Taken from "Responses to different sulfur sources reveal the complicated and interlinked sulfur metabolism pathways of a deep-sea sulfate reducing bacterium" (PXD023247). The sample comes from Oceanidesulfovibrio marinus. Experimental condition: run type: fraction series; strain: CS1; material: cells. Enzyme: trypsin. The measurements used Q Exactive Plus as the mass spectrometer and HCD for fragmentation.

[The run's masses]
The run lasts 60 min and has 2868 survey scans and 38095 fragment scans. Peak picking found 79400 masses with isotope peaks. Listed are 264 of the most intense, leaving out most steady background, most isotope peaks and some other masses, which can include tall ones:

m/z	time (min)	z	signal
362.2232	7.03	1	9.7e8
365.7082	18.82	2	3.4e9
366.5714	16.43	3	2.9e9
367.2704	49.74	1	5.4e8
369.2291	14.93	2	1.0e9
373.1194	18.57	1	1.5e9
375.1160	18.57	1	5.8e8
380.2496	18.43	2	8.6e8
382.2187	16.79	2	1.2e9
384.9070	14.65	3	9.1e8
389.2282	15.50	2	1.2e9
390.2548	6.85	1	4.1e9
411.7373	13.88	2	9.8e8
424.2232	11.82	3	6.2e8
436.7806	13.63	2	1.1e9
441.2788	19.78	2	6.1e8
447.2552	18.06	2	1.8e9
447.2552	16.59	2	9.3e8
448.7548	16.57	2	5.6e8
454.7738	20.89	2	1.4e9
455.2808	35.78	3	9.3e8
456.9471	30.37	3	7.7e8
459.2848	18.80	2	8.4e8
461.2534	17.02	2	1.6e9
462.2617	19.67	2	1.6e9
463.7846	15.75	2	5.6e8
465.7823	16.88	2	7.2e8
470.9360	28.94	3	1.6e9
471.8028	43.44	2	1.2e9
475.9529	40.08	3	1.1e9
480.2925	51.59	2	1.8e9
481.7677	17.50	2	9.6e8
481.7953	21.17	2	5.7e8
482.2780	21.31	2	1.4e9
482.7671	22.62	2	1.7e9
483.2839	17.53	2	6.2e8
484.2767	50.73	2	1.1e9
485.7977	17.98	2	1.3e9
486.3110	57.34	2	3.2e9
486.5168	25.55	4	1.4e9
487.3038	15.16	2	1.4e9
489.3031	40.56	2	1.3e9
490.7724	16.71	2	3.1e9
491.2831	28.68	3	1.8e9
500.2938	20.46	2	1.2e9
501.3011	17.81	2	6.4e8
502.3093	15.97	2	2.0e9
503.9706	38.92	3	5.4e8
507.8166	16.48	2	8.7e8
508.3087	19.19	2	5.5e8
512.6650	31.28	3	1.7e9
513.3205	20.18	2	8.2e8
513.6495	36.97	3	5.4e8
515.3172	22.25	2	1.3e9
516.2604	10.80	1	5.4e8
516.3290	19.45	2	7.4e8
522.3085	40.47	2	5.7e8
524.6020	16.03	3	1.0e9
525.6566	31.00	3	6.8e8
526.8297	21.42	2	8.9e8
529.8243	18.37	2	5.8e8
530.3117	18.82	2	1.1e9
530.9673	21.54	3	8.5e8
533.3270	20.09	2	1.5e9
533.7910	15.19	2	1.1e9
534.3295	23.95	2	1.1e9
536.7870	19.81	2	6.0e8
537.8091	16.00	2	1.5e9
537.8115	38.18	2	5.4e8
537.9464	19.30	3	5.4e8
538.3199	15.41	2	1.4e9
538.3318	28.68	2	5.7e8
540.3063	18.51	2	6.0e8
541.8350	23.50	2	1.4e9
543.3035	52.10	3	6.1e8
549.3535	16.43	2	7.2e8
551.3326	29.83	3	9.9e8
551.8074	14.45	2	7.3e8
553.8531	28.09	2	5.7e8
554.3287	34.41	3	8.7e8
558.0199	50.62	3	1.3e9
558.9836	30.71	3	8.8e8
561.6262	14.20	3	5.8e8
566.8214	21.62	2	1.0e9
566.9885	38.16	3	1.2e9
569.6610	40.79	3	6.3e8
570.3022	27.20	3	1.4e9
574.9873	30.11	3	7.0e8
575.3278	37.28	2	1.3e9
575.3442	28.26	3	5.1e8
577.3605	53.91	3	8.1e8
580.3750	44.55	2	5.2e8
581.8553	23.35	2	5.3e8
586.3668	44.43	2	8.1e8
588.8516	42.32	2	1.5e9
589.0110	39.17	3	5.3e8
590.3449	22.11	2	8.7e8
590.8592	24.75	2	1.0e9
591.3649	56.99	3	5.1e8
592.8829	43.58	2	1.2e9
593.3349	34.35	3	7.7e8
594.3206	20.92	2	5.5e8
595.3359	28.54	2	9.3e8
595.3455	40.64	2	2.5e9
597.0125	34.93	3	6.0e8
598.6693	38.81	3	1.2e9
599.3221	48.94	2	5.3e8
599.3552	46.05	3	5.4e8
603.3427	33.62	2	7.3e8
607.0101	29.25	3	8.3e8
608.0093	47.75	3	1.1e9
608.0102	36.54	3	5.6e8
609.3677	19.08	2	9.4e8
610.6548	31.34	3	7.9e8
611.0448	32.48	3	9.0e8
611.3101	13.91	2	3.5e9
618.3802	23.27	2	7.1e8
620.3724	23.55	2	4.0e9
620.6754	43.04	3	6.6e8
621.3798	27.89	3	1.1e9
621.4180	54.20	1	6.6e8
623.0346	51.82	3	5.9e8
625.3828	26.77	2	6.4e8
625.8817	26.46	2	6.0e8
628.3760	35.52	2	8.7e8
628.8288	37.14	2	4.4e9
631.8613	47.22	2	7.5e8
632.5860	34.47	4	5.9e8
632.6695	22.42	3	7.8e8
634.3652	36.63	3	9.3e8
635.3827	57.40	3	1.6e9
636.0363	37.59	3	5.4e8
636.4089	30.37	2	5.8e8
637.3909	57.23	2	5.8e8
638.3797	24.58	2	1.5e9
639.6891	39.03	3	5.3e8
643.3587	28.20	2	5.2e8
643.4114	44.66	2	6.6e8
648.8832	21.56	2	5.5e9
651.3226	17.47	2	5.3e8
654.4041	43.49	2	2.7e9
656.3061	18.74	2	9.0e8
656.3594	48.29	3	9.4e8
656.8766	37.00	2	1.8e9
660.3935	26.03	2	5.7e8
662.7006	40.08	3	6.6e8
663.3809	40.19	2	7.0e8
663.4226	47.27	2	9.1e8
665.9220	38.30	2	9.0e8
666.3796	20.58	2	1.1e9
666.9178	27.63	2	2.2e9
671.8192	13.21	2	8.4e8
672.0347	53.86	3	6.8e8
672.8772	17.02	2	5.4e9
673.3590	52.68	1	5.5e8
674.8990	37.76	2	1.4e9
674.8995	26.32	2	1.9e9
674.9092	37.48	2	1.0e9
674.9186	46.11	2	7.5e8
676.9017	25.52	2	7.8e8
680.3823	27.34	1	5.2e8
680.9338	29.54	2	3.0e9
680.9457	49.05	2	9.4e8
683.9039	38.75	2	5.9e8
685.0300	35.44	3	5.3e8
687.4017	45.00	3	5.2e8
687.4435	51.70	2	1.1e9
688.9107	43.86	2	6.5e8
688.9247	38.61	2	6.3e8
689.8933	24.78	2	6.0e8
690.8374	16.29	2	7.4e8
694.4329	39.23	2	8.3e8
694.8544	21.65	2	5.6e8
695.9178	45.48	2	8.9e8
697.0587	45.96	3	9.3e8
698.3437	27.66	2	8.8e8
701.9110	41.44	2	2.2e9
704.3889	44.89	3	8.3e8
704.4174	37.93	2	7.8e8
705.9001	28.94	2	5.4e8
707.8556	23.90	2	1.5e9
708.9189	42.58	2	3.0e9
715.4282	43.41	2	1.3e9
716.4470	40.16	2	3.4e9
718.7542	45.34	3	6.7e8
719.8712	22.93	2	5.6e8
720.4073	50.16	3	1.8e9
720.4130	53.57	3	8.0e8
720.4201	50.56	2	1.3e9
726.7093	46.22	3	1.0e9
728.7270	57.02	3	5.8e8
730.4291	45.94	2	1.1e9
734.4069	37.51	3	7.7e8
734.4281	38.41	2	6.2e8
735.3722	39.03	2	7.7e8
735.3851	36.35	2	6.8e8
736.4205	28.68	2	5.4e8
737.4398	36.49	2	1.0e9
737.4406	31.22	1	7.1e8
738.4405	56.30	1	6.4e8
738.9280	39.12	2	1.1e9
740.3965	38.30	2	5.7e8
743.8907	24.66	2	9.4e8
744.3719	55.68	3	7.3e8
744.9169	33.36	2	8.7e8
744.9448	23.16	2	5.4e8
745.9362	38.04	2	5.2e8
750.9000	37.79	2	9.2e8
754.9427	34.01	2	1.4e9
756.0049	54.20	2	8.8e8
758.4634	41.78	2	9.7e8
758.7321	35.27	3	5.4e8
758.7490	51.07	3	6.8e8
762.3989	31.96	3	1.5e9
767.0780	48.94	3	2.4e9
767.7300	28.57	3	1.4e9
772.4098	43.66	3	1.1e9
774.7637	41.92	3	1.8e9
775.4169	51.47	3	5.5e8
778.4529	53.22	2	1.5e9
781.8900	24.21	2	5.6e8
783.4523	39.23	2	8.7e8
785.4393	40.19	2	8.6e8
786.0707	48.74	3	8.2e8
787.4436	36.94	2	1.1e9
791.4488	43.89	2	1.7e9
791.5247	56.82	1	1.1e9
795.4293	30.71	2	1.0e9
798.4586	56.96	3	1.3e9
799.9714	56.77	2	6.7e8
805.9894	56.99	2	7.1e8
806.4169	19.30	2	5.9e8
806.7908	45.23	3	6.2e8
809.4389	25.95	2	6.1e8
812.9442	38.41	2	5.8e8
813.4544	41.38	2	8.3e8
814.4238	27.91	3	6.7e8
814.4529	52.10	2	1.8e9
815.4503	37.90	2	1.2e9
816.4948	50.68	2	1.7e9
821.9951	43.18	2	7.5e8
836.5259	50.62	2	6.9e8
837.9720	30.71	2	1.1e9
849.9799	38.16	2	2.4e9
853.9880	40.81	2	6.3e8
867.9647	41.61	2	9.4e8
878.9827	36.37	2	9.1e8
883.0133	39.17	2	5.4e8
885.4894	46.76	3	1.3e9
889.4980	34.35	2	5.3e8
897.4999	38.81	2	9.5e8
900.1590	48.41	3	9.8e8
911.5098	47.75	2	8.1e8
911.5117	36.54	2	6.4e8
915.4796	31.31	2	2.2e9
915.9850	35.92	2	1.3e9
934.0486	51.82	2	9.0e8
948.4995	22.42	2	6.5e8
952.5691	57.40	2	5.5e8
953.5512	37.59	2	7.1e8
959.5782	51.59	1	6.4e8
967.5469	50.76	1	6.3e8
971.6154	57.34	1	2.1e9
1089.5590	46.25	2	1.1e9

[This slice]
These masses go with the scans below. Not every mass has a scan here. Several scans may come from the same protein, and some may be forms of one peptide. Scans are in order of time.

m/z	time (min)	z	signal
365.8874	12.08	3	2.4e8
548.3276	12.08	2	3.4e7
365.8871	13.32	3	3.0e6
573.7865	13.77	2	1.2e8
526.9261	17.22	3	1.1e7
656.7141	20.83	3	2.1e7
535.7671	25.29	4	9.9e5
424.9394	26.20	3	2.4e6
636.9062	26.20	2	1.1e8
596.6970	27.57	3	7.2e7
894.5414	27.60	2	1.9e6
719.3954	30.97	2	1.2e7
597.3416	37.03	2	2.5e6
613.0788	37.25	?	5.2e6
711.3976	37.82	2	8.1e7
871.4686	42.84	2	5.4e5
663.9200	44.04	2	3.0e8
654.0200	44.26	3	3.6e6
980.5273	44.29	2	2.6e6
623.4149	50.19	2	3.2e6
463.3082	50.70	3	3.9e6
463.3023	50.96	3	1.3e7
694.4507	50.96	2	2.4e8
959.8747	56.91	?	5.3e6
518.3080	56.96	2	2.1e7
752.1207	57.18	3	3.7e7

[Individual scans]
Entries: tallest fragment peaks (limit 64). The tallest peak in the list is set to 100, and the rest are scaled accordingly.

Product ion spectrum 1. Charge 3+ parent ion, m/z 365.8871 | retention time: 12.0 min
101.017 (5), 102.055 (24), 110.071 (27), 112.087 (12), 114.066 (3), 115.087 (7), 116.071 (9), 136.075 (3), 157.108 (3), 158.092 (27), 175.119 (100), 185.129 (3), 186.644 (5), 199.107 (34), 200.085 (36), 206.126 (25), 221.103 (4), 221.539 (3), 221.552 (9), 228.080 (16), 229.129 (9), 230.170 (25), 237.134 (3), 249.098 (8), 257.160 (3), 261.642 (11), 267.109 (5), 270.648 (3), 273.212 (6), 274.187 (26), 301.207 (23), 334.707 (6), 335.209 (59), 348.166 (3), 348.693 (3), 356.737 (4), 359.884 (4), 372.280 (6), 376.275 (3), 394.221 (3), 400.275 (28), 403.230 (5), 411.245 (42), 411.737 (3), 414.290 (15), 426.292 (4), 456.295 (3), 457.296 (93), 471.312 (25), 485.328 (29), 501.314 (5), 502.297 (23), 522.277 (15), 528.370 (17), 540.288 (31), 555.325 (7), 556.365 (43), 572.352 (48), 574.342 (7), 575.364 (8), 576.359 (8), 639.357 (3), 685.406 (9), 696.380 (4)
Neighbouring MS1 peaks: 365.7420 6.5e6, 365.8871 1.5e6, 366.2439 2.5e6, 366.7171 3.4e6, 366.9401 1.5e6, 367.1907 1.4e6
Peak assignments:
y1 +R: 175.119
y2 +V: 274.187
y3 +H: 411.245
y3++: 206.126
y4 +E: 540.288
y4++: 270.648
y5 +V: 639.357
y6 +G: 696.380
y6++: 348.693
b1 +[TMT6plex]-A: 301.207
b2 +V: 400.275
b3 +G: 457.296
b4 +V: 556.365
b5 +E: 685.406
b6++ +H: 411.737
y1-H2O: 157.108
y1-NH3: 158.092
y2-NH3: 257.160
y3-NH3: 394.221
y4-H2O: 522.277
y4-H2O++: 261.642
a1: 273.212
a2: 372.280
a4: 528.370
precursor-H2O+++: 359.884
internal HV: 237.134
internal EH-H2O: 249.098
internal EH: 267.109
imm E: 102.055
imm H: 110.071
imm R-NH3: 112.087
cleaved tag: 230.170
Assignment: [TMT6plex]-AVGVEHVR (0.99)

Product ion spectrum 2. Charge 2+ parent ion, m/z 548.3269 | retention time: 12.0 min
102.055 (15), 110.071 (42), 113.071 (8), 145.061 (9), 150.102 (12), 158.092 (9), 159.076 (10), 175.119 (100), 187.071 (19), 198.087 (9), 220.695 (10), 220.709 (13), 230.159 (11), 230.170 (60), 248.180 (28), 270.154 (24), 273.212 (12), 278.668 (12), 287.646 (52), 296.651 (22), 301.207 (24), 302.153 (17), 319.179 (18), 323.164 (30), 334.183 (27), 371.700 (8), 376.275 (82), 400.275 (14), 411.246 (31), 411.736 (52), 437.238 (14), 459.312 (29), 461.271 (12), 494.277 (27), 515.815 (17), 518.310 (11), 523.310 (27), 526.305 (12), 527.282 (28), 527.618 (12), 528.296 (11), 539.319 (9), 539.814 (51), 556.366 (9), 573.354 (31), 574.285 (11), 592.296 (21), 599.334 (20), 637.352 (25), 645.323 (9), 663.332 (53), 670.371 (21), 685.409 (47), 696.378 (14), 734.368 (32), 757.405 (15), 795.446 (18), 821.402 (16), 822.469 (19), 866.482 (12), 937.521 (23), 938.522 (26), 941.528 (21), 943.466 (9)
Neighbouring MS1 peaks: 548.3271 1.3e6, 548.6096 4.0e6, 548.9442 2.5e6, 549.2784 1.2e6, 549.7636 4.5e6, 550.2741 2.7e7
The same neutral mass as scan 1, at another charge and at about the same time. Shared peaks include scan 1's b1, b2, b4, b5, b6++, y1, y3 and y6.
Peak assignments:
y1 +R: 175.119
y3 +HV: 411.246
y6 +GVE: 696.378
y7 +V: 795.446
b1 +[TMT6plex]-A: 301.207
b2 +V: 400.275
b4 +GV: 556.366
b5 +E: 685.409
b6 +H: 822.469
b6++: 411.736
b7++ +V: 461.271
y1-NH3: 158.092
a1: 273.212
precursor-H2O++: 539.319
precursor-NH3++: 539.814
imm E: 102.055
imm H: 110.071
cleaved tag: 230.170
Assignment: [TMT6plex]-AVGVEHVR (0.99)
Probable second peptide in the scan: [TMT6plex]-M[Oxidation]QSAASGENM[Oxidation]K[TMT6plex] (3+, m/z 548.61): y1 376.275, y2 523.310, b3 592.296, y3 637.352, b4 663.332, b5 734.368, b6 821.402

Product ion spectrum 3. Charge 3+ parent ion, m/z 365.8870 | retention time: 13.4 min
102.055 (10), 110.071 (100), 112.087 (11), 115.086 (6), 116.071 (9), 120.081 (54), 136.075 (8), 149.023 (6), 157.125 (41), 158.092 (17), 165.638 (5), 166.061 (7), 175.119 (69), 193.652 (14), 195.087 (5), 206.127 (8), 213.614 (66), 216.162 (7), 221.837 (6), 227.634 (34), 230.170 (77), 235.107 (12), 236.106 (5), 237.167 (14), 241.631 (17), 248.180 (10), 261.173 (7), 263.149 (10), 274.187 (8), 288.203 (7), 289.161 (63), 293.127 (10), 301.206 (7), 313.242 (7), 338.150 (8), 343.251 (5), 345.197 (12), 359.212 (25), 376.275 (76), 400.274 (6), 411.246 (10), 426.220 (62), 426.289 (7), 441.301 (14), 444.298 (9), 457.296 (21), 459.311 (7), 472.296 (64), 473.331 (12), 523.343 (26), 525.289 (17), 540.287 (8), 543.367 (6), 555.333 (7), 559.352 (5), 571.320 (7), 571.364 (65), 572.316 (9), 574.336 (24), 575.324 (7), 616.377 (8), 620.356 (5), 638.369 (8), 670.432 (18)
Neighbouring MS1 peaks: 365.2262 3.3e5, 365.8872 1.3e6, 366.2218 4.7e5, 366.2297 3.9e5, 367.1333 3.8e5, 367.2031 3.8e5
Same neutral mass as scan 2, at another charge. The peaks in common include that scan's b1, b2, y1 and y3.
Peak assignments:
y1 +R: 175.119
y2 +V: 274.187
y3 +H: 411.246
y3++: 206.127
y4 +E: 540.287
b1 +[TMT6plex]-A: 301.206
b2 +V: 400.274
b3 +G: 457.296
y1-NH3: 158.092
imm E: 102.055
imm H: 110.071
imm R-NH3: 112.087
cleaved tag: 230.170
Assignment: [TMT6plex]-AVGVEHVR (0.99)

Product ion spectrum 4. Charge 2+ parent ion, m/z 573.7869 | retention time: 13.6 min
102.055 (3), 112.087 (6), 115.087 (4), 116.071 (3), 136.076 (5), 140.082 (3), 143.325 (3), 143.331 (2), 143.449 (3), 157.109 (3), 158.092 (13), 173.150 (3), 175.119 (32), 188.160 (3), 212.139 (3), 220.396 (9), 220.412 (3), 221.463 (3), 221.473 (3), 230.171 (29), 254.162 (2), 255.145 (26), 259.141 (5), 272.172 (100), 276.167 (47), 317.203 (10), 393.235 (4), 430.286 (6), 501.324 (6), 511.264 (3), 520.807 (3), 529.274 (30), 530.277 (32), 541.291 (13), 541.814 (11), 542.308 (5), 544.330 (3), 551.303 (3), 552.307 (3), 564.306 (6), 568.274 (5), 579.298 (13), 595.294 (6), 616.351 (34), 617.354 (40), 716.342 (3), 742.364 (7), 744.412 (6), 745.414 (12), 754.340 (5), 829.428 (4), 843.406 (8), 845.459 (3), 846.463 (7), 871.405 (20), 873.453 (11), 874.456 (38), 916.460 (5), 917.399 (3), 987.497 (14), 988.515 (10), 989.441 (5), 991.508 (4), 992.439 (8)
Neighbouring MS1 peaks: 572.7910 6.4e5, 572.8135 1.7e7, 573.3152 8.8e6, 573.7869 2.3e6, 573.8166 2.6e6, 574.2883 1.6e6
Peak assignments:
y1 +R: 175.119
y2 +T: 276.167
y4 +YE: 568.274
y6 +GE: 754.340
b1 +[TMT6plex]-Y: 393.235
b3 +GE: 579.298
b4 +Y: 742.364
b5 +E: 871.405
y1-H2O: 157.109
y1-NH3: 158.092
y2-NH3: 259.141
a3: 551.303
a5: 843.406
imm E: 102.055
imm R-NH3: 112.087
imm Y: 136.076
cleaved tag: 230.171
Assignment: [TMT6plex]-YGEYETR (0.99)

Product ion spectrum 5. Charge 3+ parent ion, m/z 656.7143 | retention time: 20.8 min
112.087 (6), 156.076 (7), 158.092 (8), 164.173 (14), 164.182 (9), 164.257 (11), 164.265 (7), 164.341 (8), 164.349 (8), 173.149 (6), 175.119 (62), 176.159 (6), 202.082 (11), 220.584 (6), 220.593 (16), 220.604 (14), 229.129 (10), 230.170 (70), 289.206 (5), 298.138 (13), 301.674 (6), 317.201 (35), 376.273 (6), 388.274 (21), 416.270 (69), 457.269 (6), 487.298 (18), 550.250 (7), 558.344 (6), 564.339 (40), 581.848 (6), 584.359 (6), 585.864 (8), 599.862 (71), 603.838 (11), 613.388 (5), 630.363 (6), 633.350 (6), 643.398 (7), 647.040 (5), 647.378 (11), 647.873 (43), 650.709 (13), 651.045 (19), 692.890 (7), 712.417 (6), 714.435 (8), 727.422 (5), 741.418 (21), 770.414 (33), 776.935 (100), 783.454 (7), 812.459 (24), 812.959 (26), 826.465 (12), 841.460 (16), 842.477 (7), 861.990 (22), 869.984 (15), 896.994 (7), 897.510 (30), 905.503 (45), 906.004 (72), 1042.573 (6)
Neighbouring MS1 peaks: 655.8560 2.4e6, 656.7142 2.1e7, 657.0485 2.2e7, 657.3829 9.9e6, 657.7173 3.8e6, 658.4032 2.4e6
Peak assignments:
y1 +R: 175.119
y5: 487.298
y8 +PGE: 770.414
y9++ +K[TMT6plex]: 564.339
y12++ +AGE: 692.890
y15++ +VPA: 826.465
b1 +[TMT6plex]-S: 317.201
b2 +V: 416.270
b4 +PA: 584.359
b6 +AG: 712.417
b7 +E: 841.460
b8++ +K[TMT6plex]: 599.862
b11++ +PGE: 741.418
b12++ +A: 776.935
b13++ +A: 812.459
b14++ +V: 861.990
b15++ +A: 897.510
y1-NH3: 158.092
y2-NH3: 229.129
a1: 289.206
a2: 388.274
precursor-H2O+++: 650.709
internal PAAGEK[TMT6plex]: 783.454
imm R-NH3: 112.087
cleaved tag: 230.170
precursor-H2O+++ iso1: 651.045
b13++ iso1: 812.959
Assignment: [TMT6plex]-SVPAAGEK[TMT6plex]PGEAAVAR (0.99)

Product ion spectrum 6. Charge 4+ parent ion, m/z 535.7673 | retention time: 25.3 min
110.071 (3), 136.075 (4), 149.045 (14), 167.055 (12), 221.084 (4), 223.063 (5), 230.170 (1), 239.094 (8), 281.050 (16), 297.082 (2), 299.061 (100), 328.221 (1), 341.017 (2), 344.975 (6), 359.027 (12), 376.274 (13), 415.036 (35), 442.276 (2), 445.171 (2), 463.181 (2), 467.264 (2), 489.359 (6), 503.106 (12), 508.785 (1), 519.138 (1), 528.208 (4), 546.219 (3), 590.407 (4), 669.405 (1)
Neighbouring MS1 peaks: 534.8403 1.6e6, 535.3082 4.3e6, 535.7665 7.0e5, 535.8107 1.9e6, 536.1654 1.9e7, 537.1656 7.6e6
Peak assignments:
y4: 442.276
y7 +GGI: 669.405
imm H: 110.071
cleaved tag: 230.170
Assignment: [TMT6plex]-M[Oxidation]SGVGHDFEHEGGIGLPR (0.60)

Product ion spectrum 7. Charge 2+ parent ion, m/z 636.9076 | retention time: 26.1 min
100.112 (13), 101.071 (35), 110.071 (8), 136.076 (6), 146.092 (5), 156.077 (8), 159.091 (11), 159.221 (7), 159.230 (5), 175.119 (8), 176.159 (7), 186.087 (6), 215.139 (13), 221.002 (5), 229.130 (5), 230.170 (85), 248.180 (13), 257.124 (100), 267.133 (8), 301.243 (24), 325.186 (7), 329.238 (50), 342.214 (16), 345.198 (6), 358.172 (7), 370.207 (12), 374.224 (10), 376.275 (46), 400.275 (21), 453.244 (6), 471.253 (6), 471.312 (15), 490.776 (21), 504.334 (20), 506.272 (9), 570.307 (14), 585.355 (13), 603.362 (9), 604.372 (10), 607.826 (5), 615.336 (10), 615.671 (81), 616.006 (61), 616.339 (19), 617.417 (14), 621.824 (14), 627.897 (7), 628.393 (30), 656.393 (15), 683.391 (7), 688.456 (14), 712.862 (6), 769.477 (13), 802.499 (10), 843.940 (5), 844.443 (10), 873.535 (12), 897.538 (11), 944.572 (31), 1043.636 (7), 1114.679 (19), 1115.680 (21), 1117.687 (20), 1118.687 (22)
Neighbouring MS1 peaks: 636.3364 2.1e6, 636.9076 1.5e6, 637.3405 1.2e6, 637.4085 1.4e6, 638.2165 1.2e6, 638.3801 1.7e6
Peak assignments:
y1 +K[TMT6plex]: 376.275
y2 +Q: 504.334
y3 +L: 617.417
y4 +A: 688.456
y5 +N: 802.499
y6 +A: 873.535
y7 +A: 944.572
b1 +[TMT6plex]-V: 329.238
b2 +A: 400.275
b3 +A: 471.312
b4 +N: 585.355
b5 +A: 656.393
b6 +L: 769.477
b7 +Q: 897.538
a1: 301.243
precursor-H2O++: 627.897
precursor-NH3++: 628.393
internal AAN: 257.124
internal ANAL: 370.207
imm Q: 101.071
cleaved tag: 230.170
Assignment: [TMT6plex]-VAANALQK[TMT6plex] (0.99)

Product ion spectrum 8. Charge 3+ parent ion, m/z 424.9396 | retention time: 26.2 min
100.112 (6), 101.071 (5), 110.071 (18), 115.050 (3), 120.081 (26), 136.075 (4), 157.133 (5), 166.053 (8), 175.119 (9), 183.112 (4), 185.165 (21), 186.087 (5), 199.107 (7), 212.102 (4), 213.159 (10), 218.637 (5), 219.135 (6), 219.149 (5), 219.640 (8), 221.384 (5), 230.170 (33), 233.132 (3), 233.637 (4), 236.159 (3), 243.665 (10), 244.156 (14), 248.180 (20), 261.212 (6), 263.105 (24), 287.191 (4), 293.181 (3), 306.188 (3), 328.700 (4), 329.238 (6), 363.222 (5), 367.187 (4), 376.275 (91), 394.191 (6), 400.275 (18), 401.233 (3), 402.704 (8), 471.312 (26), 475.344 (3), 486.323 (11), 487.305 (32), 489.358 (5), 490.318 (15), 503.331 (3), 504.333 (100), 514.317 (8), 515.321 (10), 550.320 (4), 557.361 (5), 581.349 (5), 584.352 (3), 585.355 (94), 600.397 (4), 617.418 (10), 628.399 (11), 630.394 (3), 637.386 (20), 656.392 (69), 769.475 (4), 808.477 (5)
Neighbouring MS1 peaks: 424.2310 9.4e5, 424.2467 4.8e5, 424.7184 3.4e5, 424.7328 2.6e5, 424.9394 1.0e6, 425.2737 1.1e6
The same neutral mass as scan 7, at another charge and at about the same time. Recurring here: that scan's b2, b3, b4, b5, b6, y1, y2 and y3.
Peak assignments:
y1 +K[TMT6plex]: 376.275
y2 +Q: 504.333
y3 +L: 617.418
b1 +[TMT6plex]-V: 329.238
b2 +A: 400.275
b3 +A: 471.312
b4 +N: 585.355
b5 +A: 656.392
b6 +L: 769.475
y2-H2O: 486.323
y2-NH3: 487.305
y2-NH3++: 244.156
y3-NH3: 600.397
a4: 557.361
a5: 628.399
internal AN: 186.087
imm Q: 101.071
cleaved tag: 230.170
Assignment: [TMT6plex]-VAANALQK[TMT6plex] (0.99)

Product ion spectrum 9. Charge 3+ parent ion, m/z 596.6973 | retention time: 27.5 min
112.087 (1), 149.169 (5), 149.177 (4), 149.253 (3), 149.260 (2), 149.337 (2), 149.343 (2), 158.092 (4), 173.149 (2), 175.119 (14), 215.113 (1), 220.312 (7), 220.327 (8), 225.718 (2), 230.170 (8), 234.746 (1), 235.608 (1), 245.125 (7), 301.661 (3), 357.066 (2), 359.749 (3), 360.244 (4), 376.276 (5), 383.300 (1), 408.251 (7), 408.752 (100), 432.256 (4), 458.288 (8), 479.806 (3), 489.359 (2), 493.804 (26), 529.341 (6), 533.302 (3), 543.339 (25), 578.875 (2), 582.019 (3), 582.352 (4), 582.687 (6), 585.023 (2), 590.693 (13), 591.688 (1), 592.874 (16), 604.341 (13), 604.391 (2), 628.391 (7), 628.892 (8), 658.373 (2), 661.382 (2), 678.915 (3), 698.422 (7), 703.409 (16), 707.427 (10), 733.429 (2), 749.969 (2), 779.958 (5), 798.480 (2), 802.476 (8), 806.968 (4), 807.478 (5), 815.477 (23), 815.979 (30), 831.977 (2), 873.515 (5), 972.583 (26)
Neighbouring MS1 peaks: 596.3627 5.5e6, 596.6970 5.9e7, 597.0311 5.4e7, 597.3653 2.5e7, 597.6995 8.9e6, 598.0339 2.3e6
Peak assignments:
y1 +R: 175.119
y4 +GIS: 432.256
y5 +T: 533.302
y6 +A: 604.341
y7 +V: 703.409
y8 +V: 802.476
y9 +A: 873.515
y10 +V: 972.583
b4++: 408.752
b5++ +V: 458.288
b6++ +A: 493.804
b7++ +V: 543.339
b8++ +V: 592.874
b9++ +A: 628.391
b10++ +T: 678.915
b11++ +G: 707.427
b13++ +IS: 807.478
y1-NH3: 158.092
y2-NH3: 245.125
b4-H2O: 798.480
b11-H2O++: 698.422
precursor-H2O+++: 590.693
imm R-NH3: 112.087
cleaved tag: 230.170
b9++ iso1: 628.892
Assignment: [TMT6plex]-GK[TMT6plex]GDVAVVATGISR (0.99)

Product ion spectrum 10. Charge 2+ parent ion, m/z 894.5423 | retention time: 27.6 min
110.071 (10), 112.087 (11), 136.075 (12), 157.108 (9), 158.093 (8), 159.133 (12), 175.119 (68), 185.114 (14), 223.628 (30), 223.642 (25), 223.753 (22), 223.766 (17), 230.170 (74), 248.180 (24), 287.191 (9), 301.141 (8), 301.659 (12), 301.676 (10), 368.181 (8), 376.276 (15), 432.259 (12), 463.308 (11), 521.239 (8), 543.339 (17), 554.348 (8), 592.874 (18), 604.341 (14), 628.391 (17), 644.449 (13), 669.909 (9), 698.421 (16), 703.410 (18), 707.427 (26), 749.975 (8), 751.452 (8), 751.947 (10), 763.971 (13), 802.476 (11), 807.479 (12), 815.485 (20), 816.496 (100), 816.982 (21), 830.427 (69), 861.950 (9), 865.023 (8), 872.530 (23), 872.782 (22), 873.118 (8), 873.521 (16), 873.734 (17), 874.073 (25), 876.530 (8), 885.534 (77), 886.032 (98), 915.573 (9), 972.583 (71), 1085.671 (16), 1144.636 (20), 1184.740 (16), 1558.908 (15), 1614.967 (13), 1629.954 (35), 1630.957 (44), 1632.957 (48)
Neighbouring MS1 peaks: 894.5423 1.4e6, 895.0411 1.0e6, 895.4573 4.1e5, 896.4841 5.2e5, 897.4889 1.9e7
Same neutral mass as scan 9, at another charge and at about the same time. The peaks in common include that scan's b13++, y1, y4, y6, y7, y8, y9 and y10.
Peak assignments:
y1 +R: 175.119
y4 +GIS: 432.259
y6 +AT: 604.341
y7 +V: 703.410
y8 +V: 802.476
y9 +A: 873.521
y10 +V: 972.583
y12 +GD: 1144.636
y13++ +K[TMT6plex]: 751.452
b1 +[TMT6plex]-G: 287.191
b2 +K[TMT6plex]: 644.449
b4 +GD: 816.496
b5 +V: 915.573
b7 +AV: 1085.671
b7++: 543.339
b8 +V: 1184.740
b8++: 592.874
b9++ +A: 628.391
b11++ +TG: 707.427
b12++ +I: 763.971
b13++ +S: 807.479
y1-H2O: 157.108
y1-NH3: 158.093
b10-H2O++: 669.909
b11-H2O++: 698.421
precursor-H2O++: 885.534
precursor-NH3++: 886.032
imm R-NH3: 112.087
cleaved tag: 230.170
y13++ iso1: 751.947
Assignment: [TMT6plex]-GK[TMT6plex]GDVAVVATGISR (0.99)

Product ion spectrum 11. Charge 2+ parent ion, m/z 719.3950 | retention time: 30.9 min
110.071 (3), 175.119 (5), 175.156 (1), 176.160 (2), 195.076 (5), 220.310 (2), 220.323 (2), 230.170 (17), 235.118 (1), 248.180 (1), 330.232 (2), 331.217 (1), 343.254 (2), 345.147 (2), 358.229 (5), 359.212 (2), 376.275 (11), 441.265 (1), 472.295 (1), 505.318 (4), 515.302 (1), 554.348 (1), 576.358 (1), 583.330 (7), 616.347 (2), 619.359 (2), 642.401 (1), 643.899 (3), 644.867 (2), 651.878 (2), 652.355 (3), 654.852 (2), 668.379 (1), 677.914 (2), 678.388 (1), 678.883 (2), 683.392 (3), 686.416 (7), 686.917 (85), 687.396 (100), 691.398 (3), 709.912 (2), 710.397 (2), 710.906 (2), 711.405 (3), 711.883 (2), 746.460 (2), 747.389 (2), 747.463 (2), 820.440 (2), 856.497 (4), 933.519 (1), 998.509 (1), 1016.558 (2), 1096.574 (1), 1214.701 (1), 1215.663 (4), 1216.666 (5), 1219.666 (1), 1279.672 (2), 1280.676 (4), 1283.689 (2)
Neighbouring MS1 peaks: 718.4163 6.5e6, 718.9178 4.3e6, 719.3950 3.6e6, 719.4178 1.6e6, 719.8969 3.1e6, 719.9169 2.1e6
Peak assignments:
y1 +K[TMT6plex]: 376.275
y2 +E: 505.318
y3 +W: 691.398
y4 +E: 820.440
y5 +L: 933.519
b1 +[TMT6plex]-Q: 358.229
b4 +M[Oxidation]LE: 747.389
y6-CH4SO: 1016.558
b2-CH4SO: 441.265
b3-CH4SO: 554.348
b4-CH4SO: 683.392
b6-CH4SO: 998.509
a1: 330.232
precursor-CH4SO++: 687.396
cleaved tag: 230.170
Assignment: [TMT6plex]-QM[Oxidation]LEWEK[TMT6plex] (0.90)

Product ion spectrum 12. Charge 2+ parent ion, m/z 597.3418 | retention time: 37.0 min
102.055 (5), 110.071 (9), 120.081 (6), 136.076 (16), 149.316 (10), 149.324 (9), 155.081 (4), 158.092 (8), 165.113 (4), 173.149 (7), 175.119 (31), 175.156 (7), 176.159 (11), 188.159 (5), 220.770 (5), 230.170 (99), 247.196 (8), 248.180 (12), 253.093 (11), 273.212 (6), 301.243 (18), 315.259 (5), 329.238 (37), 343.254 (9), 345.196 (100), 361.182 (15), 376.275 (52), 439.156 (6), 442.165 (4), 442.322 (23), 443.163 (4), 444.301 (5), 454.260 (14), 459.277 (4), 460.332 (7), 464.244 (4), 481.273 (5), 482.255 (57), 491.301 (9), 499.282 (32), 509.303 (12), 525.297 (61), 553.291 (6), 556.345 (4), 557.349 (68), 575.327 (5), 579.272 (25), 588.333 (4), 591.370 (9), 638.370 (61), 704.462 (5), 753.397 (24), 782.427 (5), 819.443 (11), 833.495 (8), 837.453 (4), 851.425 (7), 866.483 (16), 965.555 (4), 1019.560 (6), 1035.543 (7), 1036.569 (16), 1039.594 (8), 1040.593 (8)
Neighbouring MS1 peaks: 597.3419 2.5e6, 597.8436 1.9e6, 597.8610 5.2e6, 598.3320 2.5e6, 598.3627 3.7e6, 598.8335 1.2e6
Peak assignments:
y1 +R: 175.119
y3 +GE: 361.182
y7: 851.425
b1 +[TMT6plex]-L: 343.254
b2 +T: 444.301
b3 +F: 591.370
b5 +IE: 833.495
b7 +GE: 1019.560
y1-NH3: 158.092
a1: 315.259
precursor-H2O++: 588.333
imm E: 102.055
imm F: 120.081
cleaved tag: 230.170
Assignment: [TMT6plex]-LTFIEGER (0.75)

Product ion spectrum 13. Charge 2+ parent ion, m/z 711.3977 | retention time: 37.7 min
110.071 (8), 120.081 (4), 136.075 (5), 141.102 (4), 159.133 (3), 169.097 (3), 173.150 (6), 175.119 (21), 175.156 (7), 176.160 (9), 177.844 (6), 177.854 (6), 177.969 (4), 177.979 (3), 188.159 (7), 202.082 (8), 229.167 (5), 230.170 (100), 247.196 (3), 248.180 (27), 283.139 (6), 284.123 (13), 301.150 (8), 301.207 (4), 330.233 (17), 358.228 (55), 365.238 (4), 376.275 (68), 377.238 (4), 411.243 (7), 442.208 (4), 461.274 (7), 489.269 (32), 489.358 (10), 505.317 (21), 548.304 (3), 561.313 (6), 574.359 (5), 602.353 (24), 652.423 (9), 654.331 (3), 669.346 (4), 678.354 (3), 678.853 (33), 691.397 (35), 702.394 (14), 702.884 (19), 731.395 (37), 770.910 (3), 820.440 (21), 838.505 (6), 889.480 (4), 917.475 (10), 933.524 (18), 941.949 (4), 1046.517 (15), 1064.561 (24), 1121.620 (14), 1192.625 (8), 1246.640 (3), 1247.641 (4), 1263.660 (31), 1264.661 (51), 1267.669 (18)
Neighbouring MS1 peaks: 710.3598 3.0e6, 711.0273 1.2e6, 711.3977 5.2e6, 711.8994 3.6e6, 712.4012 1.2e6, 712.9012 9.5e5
Compared with scan 11, this peptide measures about 15.99 Da lighter. The peaks in common include scan 11's b1, y1, y2, y3, y4 and y5. Moved by the same mass: that scan's b4 to 731.395.
Peak assignments:
y1 +K[TMT6plex]: 376.275
y2 +E: 505.317
y3 +W: 691.397
y4 +E: 820.440
y5 +L: 933.524
y6 +M: 1064.561
b1 +[TMT6plex]-Q: 358.228
b2 +M: 489.269
b3 +L: 602.353
b4 +E: 731.395
b5 +W: 917.475
b6 +E: 1046.517
a1: 330.233
a2: 461.274
a3: 574.359
a5: 889.480
precursor-H2O++: 702.394
precursor-NH3++: 702.884
cleaved tag: 230.170
Assignment: [TMT6plex]-QMLEWEK[TMT6plex] (0.99)

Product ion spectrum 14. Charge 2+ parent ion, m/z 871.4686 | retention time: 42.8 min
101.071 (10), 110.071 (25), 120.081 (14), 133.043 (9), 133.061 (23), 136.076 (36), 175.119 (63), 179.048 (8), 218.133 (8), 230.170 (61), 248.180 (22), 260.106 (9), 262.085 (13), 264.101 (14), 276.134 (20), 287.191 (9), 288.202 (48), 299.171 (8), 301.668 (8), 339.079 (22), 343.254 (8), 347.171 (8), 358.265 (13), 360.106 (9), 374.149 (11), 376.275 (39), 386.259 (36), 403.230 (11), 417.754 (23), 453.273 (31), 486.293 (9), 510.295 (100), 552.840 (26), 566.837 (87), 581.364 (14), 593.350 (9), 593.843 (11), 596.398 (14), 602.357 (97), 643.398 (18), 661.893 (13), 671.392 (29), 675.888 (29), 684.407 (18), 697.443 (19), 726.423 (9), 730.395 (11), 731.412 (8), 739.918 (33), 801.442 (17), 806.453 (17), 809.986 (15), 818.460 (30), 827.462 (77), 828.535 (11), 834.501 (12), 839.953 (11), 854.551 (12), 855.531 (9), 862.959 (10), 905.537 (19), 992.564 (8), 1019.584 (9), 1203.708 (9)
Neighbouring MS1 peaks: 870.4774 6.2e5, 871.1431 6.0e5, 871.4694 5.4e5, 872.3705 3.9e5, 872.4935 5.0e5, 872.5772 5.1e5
Peak assignments:
y1 +N: 133.061
y2 +M: 264.101
b1 +[TMT6plex]-G: 287.191
b2 +V: 386.259
b4 +PL: 596.398
b5 +T: 697.443
b6 +H: 834.501
b7 +A: 905.537
b7++: 453.273
b8 +N: 1019.584
b8++: 510.295
b9++ +L: 566.837
b10 +A: 1203.708
b10++: 602.357
b11++ +F: 675.888
b12++ +Q: 739.918
y3-H2O: 374.149
b10-H2O++: 593.350
b10-NH3++: 593.843
b12-NH3++: 731.412
a2: 358.265
precursor-NH3++: 862.959
internal QM: 260.106
internal FQ: 276.134
internal ANL: 299.171
internal AFQ: 347.171
imm Q: 101.071
imm H: 110.071
imm F: 120.081
cleaved tag: 230.170
Assignment: [TMT6plex]-GVPLTHANLAFQMN (0.99)

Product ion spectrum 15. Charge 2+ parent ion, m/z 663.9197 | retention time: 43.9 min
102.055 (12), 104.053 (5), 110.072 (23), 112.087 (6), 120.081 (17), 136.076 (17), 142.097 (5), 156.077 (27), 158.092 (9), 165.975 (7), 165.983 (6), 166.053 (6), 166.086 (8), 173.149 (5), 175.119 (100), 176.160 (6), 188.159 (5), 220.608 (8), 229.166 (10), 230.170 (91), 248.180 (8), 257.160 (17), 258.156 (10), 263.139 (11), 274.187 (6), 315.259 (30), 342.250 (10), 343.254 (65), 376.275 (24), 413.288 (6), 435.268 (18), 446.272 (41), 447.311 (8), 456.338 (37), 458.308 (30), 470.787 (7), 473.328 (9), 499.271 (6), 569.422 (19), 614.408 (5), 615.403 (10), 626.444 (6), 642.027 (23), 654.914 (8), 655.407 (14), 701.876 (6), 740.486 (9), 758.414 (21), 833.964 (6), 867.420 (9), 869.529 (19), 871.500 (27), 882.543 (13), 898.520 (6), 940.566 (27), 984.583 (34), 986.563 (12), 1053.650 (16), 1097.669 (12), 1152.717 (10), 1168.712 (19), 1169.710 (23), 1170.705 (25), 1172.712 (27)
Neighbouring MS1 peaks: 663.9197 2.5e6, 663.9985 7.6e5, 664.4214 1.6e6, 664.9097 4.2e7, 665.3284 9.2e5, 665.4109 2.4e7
Peak assignments:
y1 +R: 175.119
y2 +V: 274.187
y4 +AI: 458.308
y7 +GNE: 758.414
y8 +L: 871.500
y9 +L: 984.583
b1 +[TMT6plex]-L: 343.254
b2 +L: 456.338
b3 +L: 569.422
b4 +G: 626.444
b5 +N: 740.486
b6 +E: 869.529
b7 +A: 940.566
b8 +I: 1053.650
b9 +V: 1152.717
y1-NH3: 158.092
y2-NH3: 257.160
a1: 315.259
precursor-H2O++: 654.914
precursor-NH3++: 655.407
imm E: 102.055
imm R-NH3: 112.087
cleaved tag: 230.170
Assignment: [TMT6plex]-LLLGNEAIVR (0.99)

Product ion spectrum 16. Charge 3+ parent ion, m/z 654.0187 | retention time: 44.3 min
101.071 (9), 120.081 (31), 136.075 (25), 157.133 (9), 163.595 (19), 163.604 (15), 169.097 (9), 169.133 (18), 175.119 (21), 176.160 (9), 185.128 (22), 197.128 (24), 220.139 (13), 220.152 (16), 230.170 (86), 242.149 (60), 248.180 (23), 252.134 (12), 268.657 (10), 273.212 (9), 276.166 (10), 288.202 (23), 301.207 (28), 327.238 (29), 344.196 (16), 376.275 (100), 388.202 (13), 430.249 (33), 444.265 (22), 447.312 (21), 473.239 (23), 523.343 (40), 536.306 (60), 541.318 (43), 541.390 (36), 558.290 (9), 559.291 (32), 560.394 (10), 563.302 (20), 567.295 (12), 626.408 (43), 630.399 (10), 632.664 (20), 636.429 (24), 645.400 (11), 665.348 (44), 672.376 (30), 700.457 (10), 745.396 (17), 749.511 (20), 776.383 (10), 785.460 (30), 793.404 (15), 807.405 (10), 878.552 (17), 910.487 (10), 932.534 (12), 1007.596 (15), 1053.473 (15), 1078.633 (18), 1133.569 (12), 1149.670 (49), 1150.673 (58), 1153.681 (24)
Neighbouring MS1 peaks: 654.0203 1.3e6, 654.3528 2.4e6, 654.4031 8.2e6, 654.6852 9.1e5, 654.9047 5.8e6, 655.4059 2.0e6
Peak assignments:
y1 +K[TMT6plex]: 376.275
y2 +C[Carbamidomethyl]: 536.306
y2++: 268.657
y3 +E: 665.348
y4 +Q: 793.404
y8++: 567.295
b2 +LA: 185.128
b3 +G: 242.149
y4-NH3: 776.383
y4-H2O++: 388.202
y8-H2O++: 558.290
a2: 157.133
internal PVF: 344.196
internal PVFE: 473.239
imm Q: 101.071
imm F: 120.081
cleaved tag: 230.170
Assignment: LAGLPVFEPATAQEC[Carbamidomethyl]K[TMT6plex] (0.90)

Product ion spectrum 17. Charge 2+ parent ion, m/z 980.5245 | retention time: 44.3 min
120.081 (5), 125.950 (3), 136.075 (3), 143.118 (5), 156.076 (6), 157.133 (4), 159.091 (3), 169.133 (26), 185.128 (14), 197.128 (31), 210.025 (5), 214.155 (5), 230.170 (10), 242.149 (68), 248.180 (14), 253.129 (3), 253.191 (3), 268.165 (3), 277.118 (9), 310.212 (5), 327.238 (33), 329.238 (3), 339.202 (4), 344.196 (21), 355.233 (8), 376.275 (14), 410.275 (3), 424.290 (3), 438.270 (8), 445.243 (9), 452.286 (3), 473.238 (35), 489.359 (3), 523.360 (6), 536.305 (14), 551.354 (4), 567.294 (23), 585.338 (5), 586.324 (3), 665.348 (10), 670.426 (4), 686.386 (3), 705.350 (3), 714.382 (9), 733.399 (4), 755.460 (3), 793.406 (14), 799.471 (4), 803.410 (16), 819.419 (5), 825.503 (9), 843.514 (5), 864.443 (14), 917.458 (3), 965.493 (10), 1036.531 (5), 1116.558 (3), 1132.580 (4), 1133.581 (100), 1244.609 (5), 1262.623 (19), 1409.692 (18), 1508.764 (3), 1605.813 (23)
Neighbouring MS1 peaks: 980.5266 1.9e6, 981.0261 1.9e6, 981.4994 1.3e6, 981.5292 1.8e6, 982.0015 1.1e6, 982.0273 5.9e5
The same neutral mass as scan 16, at another charge and at about the same time. The peaks in common include scan 16's b2, b3, y1, y2, y3, y4 and y8++.
Peak assignments:
y1 +K[TMT6plex]: 376.275
y2 +C[Carbamidomethyl]: 536.305
y3 +E: 665.348
y4 +Q: 793.406
y5 +A: 864.443
y6 +T: 965.493
y7 +A: 1036.531
y8 +P: 1133.581
y8++: 567.294
y9 +E: 1262.623
y10 +F: 1409.692
y10++: 705.350
y11 +V: 1508.764
y12 +P: 1605.813
y12++: 803.410
b2 +LA: 185.128
b3 +G: 242.149
b4 +L: 355.233
b5 +P: 452.286
b6 +V: 551.354
y8-NH3: 1116.558
y9-H2O: 1244.609
a2: 157.133
a3: 214.155
a4: 327.238
a5: 424.290
a6: 523.360
internal PV-CO: 169.133
internal PV: 197.128
internal GLP: 268.165
internal FE: 277.118
internal LPV: 310.212
internal AGLP: 339.202
internal PVF: 344.196
internal PVFE: 473.238
imm F: 120.081
cleaved tag: 230.170
Assignment: LAGLPVFEPATAQEC[Carbamidomethyl]K[TMT6plex] (0.99)

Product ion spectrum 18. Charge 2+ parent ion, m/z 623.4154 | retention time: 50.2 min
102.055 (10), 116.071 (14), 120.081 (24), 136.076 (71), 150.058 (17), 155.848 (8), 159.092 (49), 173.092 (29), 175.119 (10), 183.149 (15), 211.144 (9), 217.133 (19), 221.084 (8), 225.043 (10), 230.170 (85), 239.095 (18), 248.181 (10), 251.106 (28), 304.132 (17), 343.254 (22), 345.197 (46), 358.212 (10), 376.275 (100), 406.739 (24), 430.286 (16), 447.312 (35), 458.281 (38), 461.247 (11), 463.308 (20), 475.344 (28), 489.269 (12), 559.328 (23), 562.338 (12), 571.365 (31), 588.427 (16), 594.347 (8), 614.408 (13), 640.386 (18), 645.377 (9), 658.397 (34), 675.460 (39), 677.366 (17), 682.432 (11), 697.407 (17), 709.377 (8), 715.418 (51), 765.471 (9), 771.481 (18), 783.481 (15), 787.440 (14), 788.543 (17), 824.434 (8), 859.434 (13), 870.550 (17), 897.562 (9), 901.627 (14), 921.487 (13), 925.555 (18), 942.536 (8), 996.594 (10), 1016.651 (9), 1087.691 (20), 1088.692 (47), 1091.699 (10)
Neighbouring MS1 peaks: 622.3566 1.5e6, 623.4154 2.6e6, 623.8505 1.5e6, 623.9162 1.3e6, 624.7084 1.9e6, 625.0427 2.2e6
Peak assignments:
y1 +K[TMT6plex]: 376.275
y2 +V: 475.344
y4 +TV: 675.460
y5 +L: 788.543
y6 +L: 901.627
b1 +[TMT6plex]-D: 345.197
b2 +L: 458.281
b3 +L: 571.365
b5 +TV: 771.481
b6 +V: 870.550
a2: 430.286
precursor-H2O++: 614.408
cleaved tag: 230.170
Assignment: [TMT6plex]-DLLTVVK[TMT6plex] (0.60) or [TMT6plex]-DLLLSVK[TMT6plex] (0.10)

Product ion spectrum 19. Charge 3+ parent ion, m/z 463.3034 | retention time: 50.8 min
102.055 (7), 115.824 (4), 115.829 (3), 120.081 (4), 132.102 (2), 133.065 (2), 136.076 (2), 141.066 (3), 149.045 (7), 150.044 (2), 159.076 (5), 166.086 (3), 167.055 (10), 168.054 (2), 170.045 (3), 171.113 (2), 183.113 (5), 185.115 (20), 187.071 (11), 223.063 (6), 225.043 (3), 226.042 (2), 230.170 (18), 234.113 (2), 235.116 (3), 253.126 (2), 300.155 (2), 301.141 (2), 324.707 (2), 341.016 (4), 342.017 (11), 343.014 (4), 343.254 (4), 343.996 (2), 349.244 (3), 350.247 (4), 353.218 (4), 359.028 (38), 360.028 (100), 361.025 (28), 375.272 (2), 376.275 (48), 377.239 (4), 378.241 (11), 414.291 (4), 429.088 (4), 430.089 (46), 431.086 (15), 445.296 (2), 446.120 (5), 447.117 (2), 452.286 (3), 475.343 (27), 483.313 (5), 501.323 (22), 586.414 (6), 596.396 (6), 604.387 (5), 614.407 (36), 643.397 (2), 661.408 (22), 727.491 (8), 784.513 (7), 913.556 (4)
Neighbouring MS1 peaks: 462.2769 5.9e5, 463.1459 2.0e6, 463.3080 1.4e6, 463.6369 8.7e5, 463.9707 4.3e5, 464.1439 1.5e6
Peak assignments:
y1 +K[TMT6plex]: 376.275
y2 +V: 475.343
y3 +E: 604.387
y4 +G: 661.408
b1 +[TMT6plex]-L: 343.254
b2 +A: 414.291
b3 +S: 501.323
b4 +L: 614.407
b5 +L: 727.491
b6 +G: 784.513
b7 +E: 913.556
y4-H2O: 643.397
b3-H2O: 483.313
b4-H2O: 596.396
a4: 586.414
internal LGE: 300.155
imm E: 102.055
cleaved tag: 230.170
Assignment: [TMT6plex]-LASLLGEVK[TMT6plex] (0.99)

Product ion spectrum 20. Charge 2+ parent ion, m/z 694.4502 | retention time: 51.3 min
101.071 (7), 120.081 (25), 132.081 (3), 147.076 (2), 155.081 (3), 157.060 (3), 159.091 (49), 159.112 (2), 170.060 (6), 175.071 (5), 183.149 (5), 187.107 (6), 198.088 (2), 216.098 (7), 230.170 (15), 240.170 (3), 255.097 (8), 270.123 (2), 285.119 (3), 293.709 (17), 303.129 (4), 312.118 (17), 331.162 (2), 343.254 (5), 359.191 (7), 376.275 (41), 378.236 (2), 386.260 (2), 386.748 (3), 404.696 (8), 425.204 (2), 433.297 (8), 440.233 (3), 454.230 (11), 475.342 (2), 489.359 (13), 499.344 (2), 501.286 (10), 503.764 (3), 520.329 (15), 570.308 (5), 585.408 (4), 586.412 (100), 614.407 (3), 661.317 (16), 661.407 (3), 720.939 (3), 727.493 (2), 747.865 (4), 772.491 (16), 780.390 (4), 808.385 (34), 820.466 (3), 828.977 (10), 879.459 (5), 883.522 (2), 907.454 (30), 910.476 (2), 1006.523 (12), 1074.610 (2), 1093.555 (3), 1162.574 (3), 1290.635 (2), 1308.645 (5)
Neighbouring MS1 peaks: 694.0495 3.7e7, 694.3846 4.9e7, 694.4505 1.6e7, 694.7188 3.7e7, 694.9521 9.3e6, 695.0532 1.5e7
Same neutral mass as scan 19, at another charge and at about the same time. Shared peaks include that scan's b1, b4, b5, y1, y2 and y4.
Peak assignments:
y1 +K[TMT6plex]: 376.275
y2 +V: 475.342
y4 +GE: 661.407
b1 +[TMT6plex]-L: 343.254
b4 +ASL: 614.407
b5 +L: 727.493
cleaved tag: 230.170
Assignment: [TMT6plex]-LASLLGEVK[TMT6plex] (0.90)
Probable second peptide in the scan: [TMT6plex]-GVDC[Carbamidomethyl]FVVSSQWPLK[TMT6plex] (3+, m/z 694.05): b2 386.260, y2 489.359, b3 501.286, y3 586.412, b4 661.317, y4 772.491, b5 808.385, b6 907.454, b7 1006.523, y7 1074.610, b8 1093.555, b10 1308.645

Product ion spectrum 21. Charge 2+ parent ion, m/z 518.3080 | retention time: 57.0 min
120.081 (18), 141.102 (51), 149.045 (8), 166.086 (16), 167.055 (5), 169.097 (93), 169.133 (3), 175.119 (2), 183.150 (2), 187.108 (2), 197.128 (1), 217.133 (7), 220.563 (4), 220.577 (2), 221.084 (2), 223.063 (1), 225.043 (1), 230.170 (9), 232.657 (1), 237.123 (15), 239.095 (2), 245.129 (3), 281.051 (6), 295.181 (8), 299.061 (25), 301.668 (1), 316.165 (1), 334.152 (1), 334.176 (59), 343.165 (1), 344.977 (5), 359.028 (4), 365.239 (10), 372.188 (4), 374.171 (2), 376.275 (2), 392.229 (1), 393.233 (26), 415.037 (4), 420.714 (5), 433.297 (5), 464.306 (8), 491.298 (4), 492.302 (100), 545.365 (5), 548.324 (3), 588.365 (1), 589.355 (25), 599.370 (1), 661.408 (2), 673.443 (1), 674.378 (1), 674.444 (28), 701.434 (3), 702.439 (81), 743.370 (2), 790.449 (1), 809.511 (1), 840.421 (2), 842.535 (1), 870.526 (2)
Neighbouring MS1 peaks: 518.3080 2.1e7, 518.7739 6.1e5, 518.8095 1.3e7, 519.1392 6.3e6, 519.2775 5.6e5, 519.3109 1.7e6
Peak assignments:
y1 +F: 166.086
y2 +A: 237.123
y3 +P: 334.176
b1 +[TMT6plex]-Y: 393.233
b2 +V: 492.302
b3 +P: 589.355
b4 +I: 702.439
b6 +PA: 870.526
y3-H2O: 316.165
a1: 365.239
a2: 464.306
a4: 674.444
a6: 842.535
internal PA-CO: 141.102
internal PA: 169.097
internal VP-CO: 169.133
internal VP: 197.128
imm F: 120.081
cleaved tag: 230.170
Assignment: [TMT6plex]-YVPIPAF (0.98)

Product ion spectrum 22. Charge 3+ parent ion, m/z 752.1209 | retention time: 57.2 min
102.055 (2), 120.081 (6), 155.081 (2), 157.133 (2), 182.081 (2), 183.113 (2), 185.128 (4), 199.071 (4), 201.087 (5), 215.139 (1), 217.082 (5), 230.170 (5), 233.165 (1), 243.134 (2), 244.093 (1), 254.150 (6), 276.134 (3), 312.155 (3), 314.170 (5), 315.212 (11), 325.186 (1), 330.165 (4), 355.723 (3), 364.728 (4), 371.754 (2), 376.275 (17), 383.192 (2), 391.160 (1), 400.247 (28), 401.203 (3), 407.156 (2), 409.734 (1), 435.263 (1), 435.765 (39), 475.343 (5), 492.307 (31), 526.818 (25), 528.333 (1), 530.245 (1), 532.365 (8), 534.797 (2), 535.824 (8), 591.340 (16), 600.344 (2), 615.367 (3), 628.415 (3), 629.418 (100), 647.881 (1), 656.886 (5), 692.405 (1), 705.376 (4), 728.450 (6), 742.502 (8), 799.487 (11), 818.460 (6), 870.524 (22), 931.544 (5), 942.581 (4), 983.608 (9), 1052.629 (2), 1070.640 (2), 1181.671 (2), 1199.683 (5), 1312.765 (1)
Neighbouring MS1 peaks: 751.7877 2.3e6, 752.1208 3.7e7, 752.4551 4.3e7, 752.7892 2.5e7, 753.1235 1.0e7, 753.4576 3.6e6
Peak assignments:
y1 +K[TMT6plex]: 376.275
y2 +V: 475.343
y3 +G: 532.365
y4 +P: 629.418
y4++: 315.212
y5 +L: 742.502
y5++: 371.754
y7 +AE: 942.581
b3 +[TMT6plex]-LNA: 528.333
b4 +S: 615.367
b5 +L: 728.450
b6 +A: 799.487
b7 +A: 870.524
b8 +L: 983.608
b9 +S: 1070.640
b10 +E: 1199.683
b11 +L: 1312.765
b9-H2O: 1052.629
b10-H2O: 1181.671
internal PG: 155.081
internal LA-CO: 157.133
internal LA: 185.128
internal SE-H2O: 199.071
internal AE: 201.087
internal EL-CO: 215.139
internal SE: 217.082
internal EL: 243.134
internal PGV: 254.150
internal LSE-H2O: 312.155
internal ELA: 314.170
internal LSE: 330.165
internal ALSE: 401.203
imm E: 102.055
cleaved tag: 230.170
Assignment: [TMT6plex]-LNASLAALSELAELPGVK[TMT6plex] (0.99)

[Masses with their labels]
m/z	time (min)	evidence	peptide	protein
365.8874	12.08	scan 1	[TMT6plex]-AVGVEHVR	iorA
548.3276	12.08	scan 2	[TMT6plex]-AVGVEHVR	iorA
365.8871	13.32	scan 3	[TMT6plex]-AVGVEHVR	iorA
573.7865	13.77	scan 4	[TMT6plex]-YGEYETR	iorA
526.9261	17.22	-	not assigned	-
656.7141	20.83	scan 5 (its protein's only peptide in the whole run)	[TMT6plex]-SVPAAGEK[TMT6plex]PGEAAVAR	Glycosyltransferase RgtA/B/C/D-like domain-containing protein (A0ABX6NJH2) (rests on one peptide)
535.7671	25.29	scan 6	[TMT6plex]-M[Oxidation]SGVGHDFEHEGGIGLPR (uncertain)	iorA, if the peptide is right
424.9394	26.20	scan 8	[TMT6plex]-VAANALQK[TMT6plex]	iorA
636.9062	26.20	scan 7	[TMT6plex]-VAANALQK[TMT6plex]	iorA
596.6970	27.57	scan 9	[TMT6plex]-GK[TMT6plex]GDVAVVATGISR	iorA
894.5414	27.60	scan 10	[TMT6plex]-GK[TMT6plex]GDVAVVATGISR	iorA
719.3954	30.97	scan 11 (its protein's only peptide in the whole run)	[TMT6plex]-QM[Oxidation]LEWEK[TMT6plex]	Mucoidy inhibitor MuiA family protein (A0ABX6NLD2) (rests on one peptide)
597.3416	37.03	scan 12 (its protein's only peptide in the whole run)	[TMT6plex]-LTFIEGER (uncertain)	AAA family ATPase (A0A6P1ZLI4), if the peptide is right (rests on one peptide)
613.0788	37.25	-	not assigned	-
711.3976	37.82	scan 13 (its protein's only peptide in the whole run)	[TMT6plex]-QMLEWEK[TMT6plex]	Mucoidy inhibitor MuiA family protein (A0ABX6NLD2) (rests on one peptide)
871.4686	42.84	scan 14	[TMT6plex]-GVPLTHANLAFQMN	Carrier domain-containing protein (A0ABX6NFG6)
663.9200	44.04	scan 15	[TMT6plex]-LLLGNEAIVR	iorA
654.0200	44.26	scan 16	LAGLPVFEPATAQEC[Carbamidomethyl]K[TMT6plex]	iorA
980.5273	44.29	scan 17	LAGLPVFEPATAQEC[Carbamidomethyl]K[TMT6plex]	iorA
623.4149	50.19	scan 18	[TMT6plex]-DLLTVVK[TMT6plex] (uncertain)	Carrier domain-containing protein (A0ABX6NFG6), if the peptide is right
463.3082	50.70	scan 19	[TMT6plex]-LASLLGEVK[TMT6plex]	iorA
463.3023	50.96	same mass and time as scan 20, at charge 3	[TMT6plex]-LASLLGEVK[TMT6plex]	iorA
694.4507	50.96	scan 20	[TMT6plex]-LASLLGEVK[TMT6plex]	iorA
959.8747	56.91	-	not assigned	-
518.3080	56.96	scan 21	[TMT6plex]-YVPIPAF	iorA
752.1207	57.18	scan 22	[TMT6plex]-LNASLAALSELAELPGVK[TMT6plex]	iorA

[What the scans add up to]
- Scans 1, 2, 3, 4, 7, 8, 9, 10, 15, 16, 17, 19, 20, 21 and 22: 9 peptides of Indolepyruvate oxidoreductase subunit IorA (iorA, A0ABX6NCR0). These scans cover residues 15-24, 140-155, 211-217, 246-259, 291-299, 350-364, 525-532 and 539-556 of its 640 residues. Scan 6 may belong here too.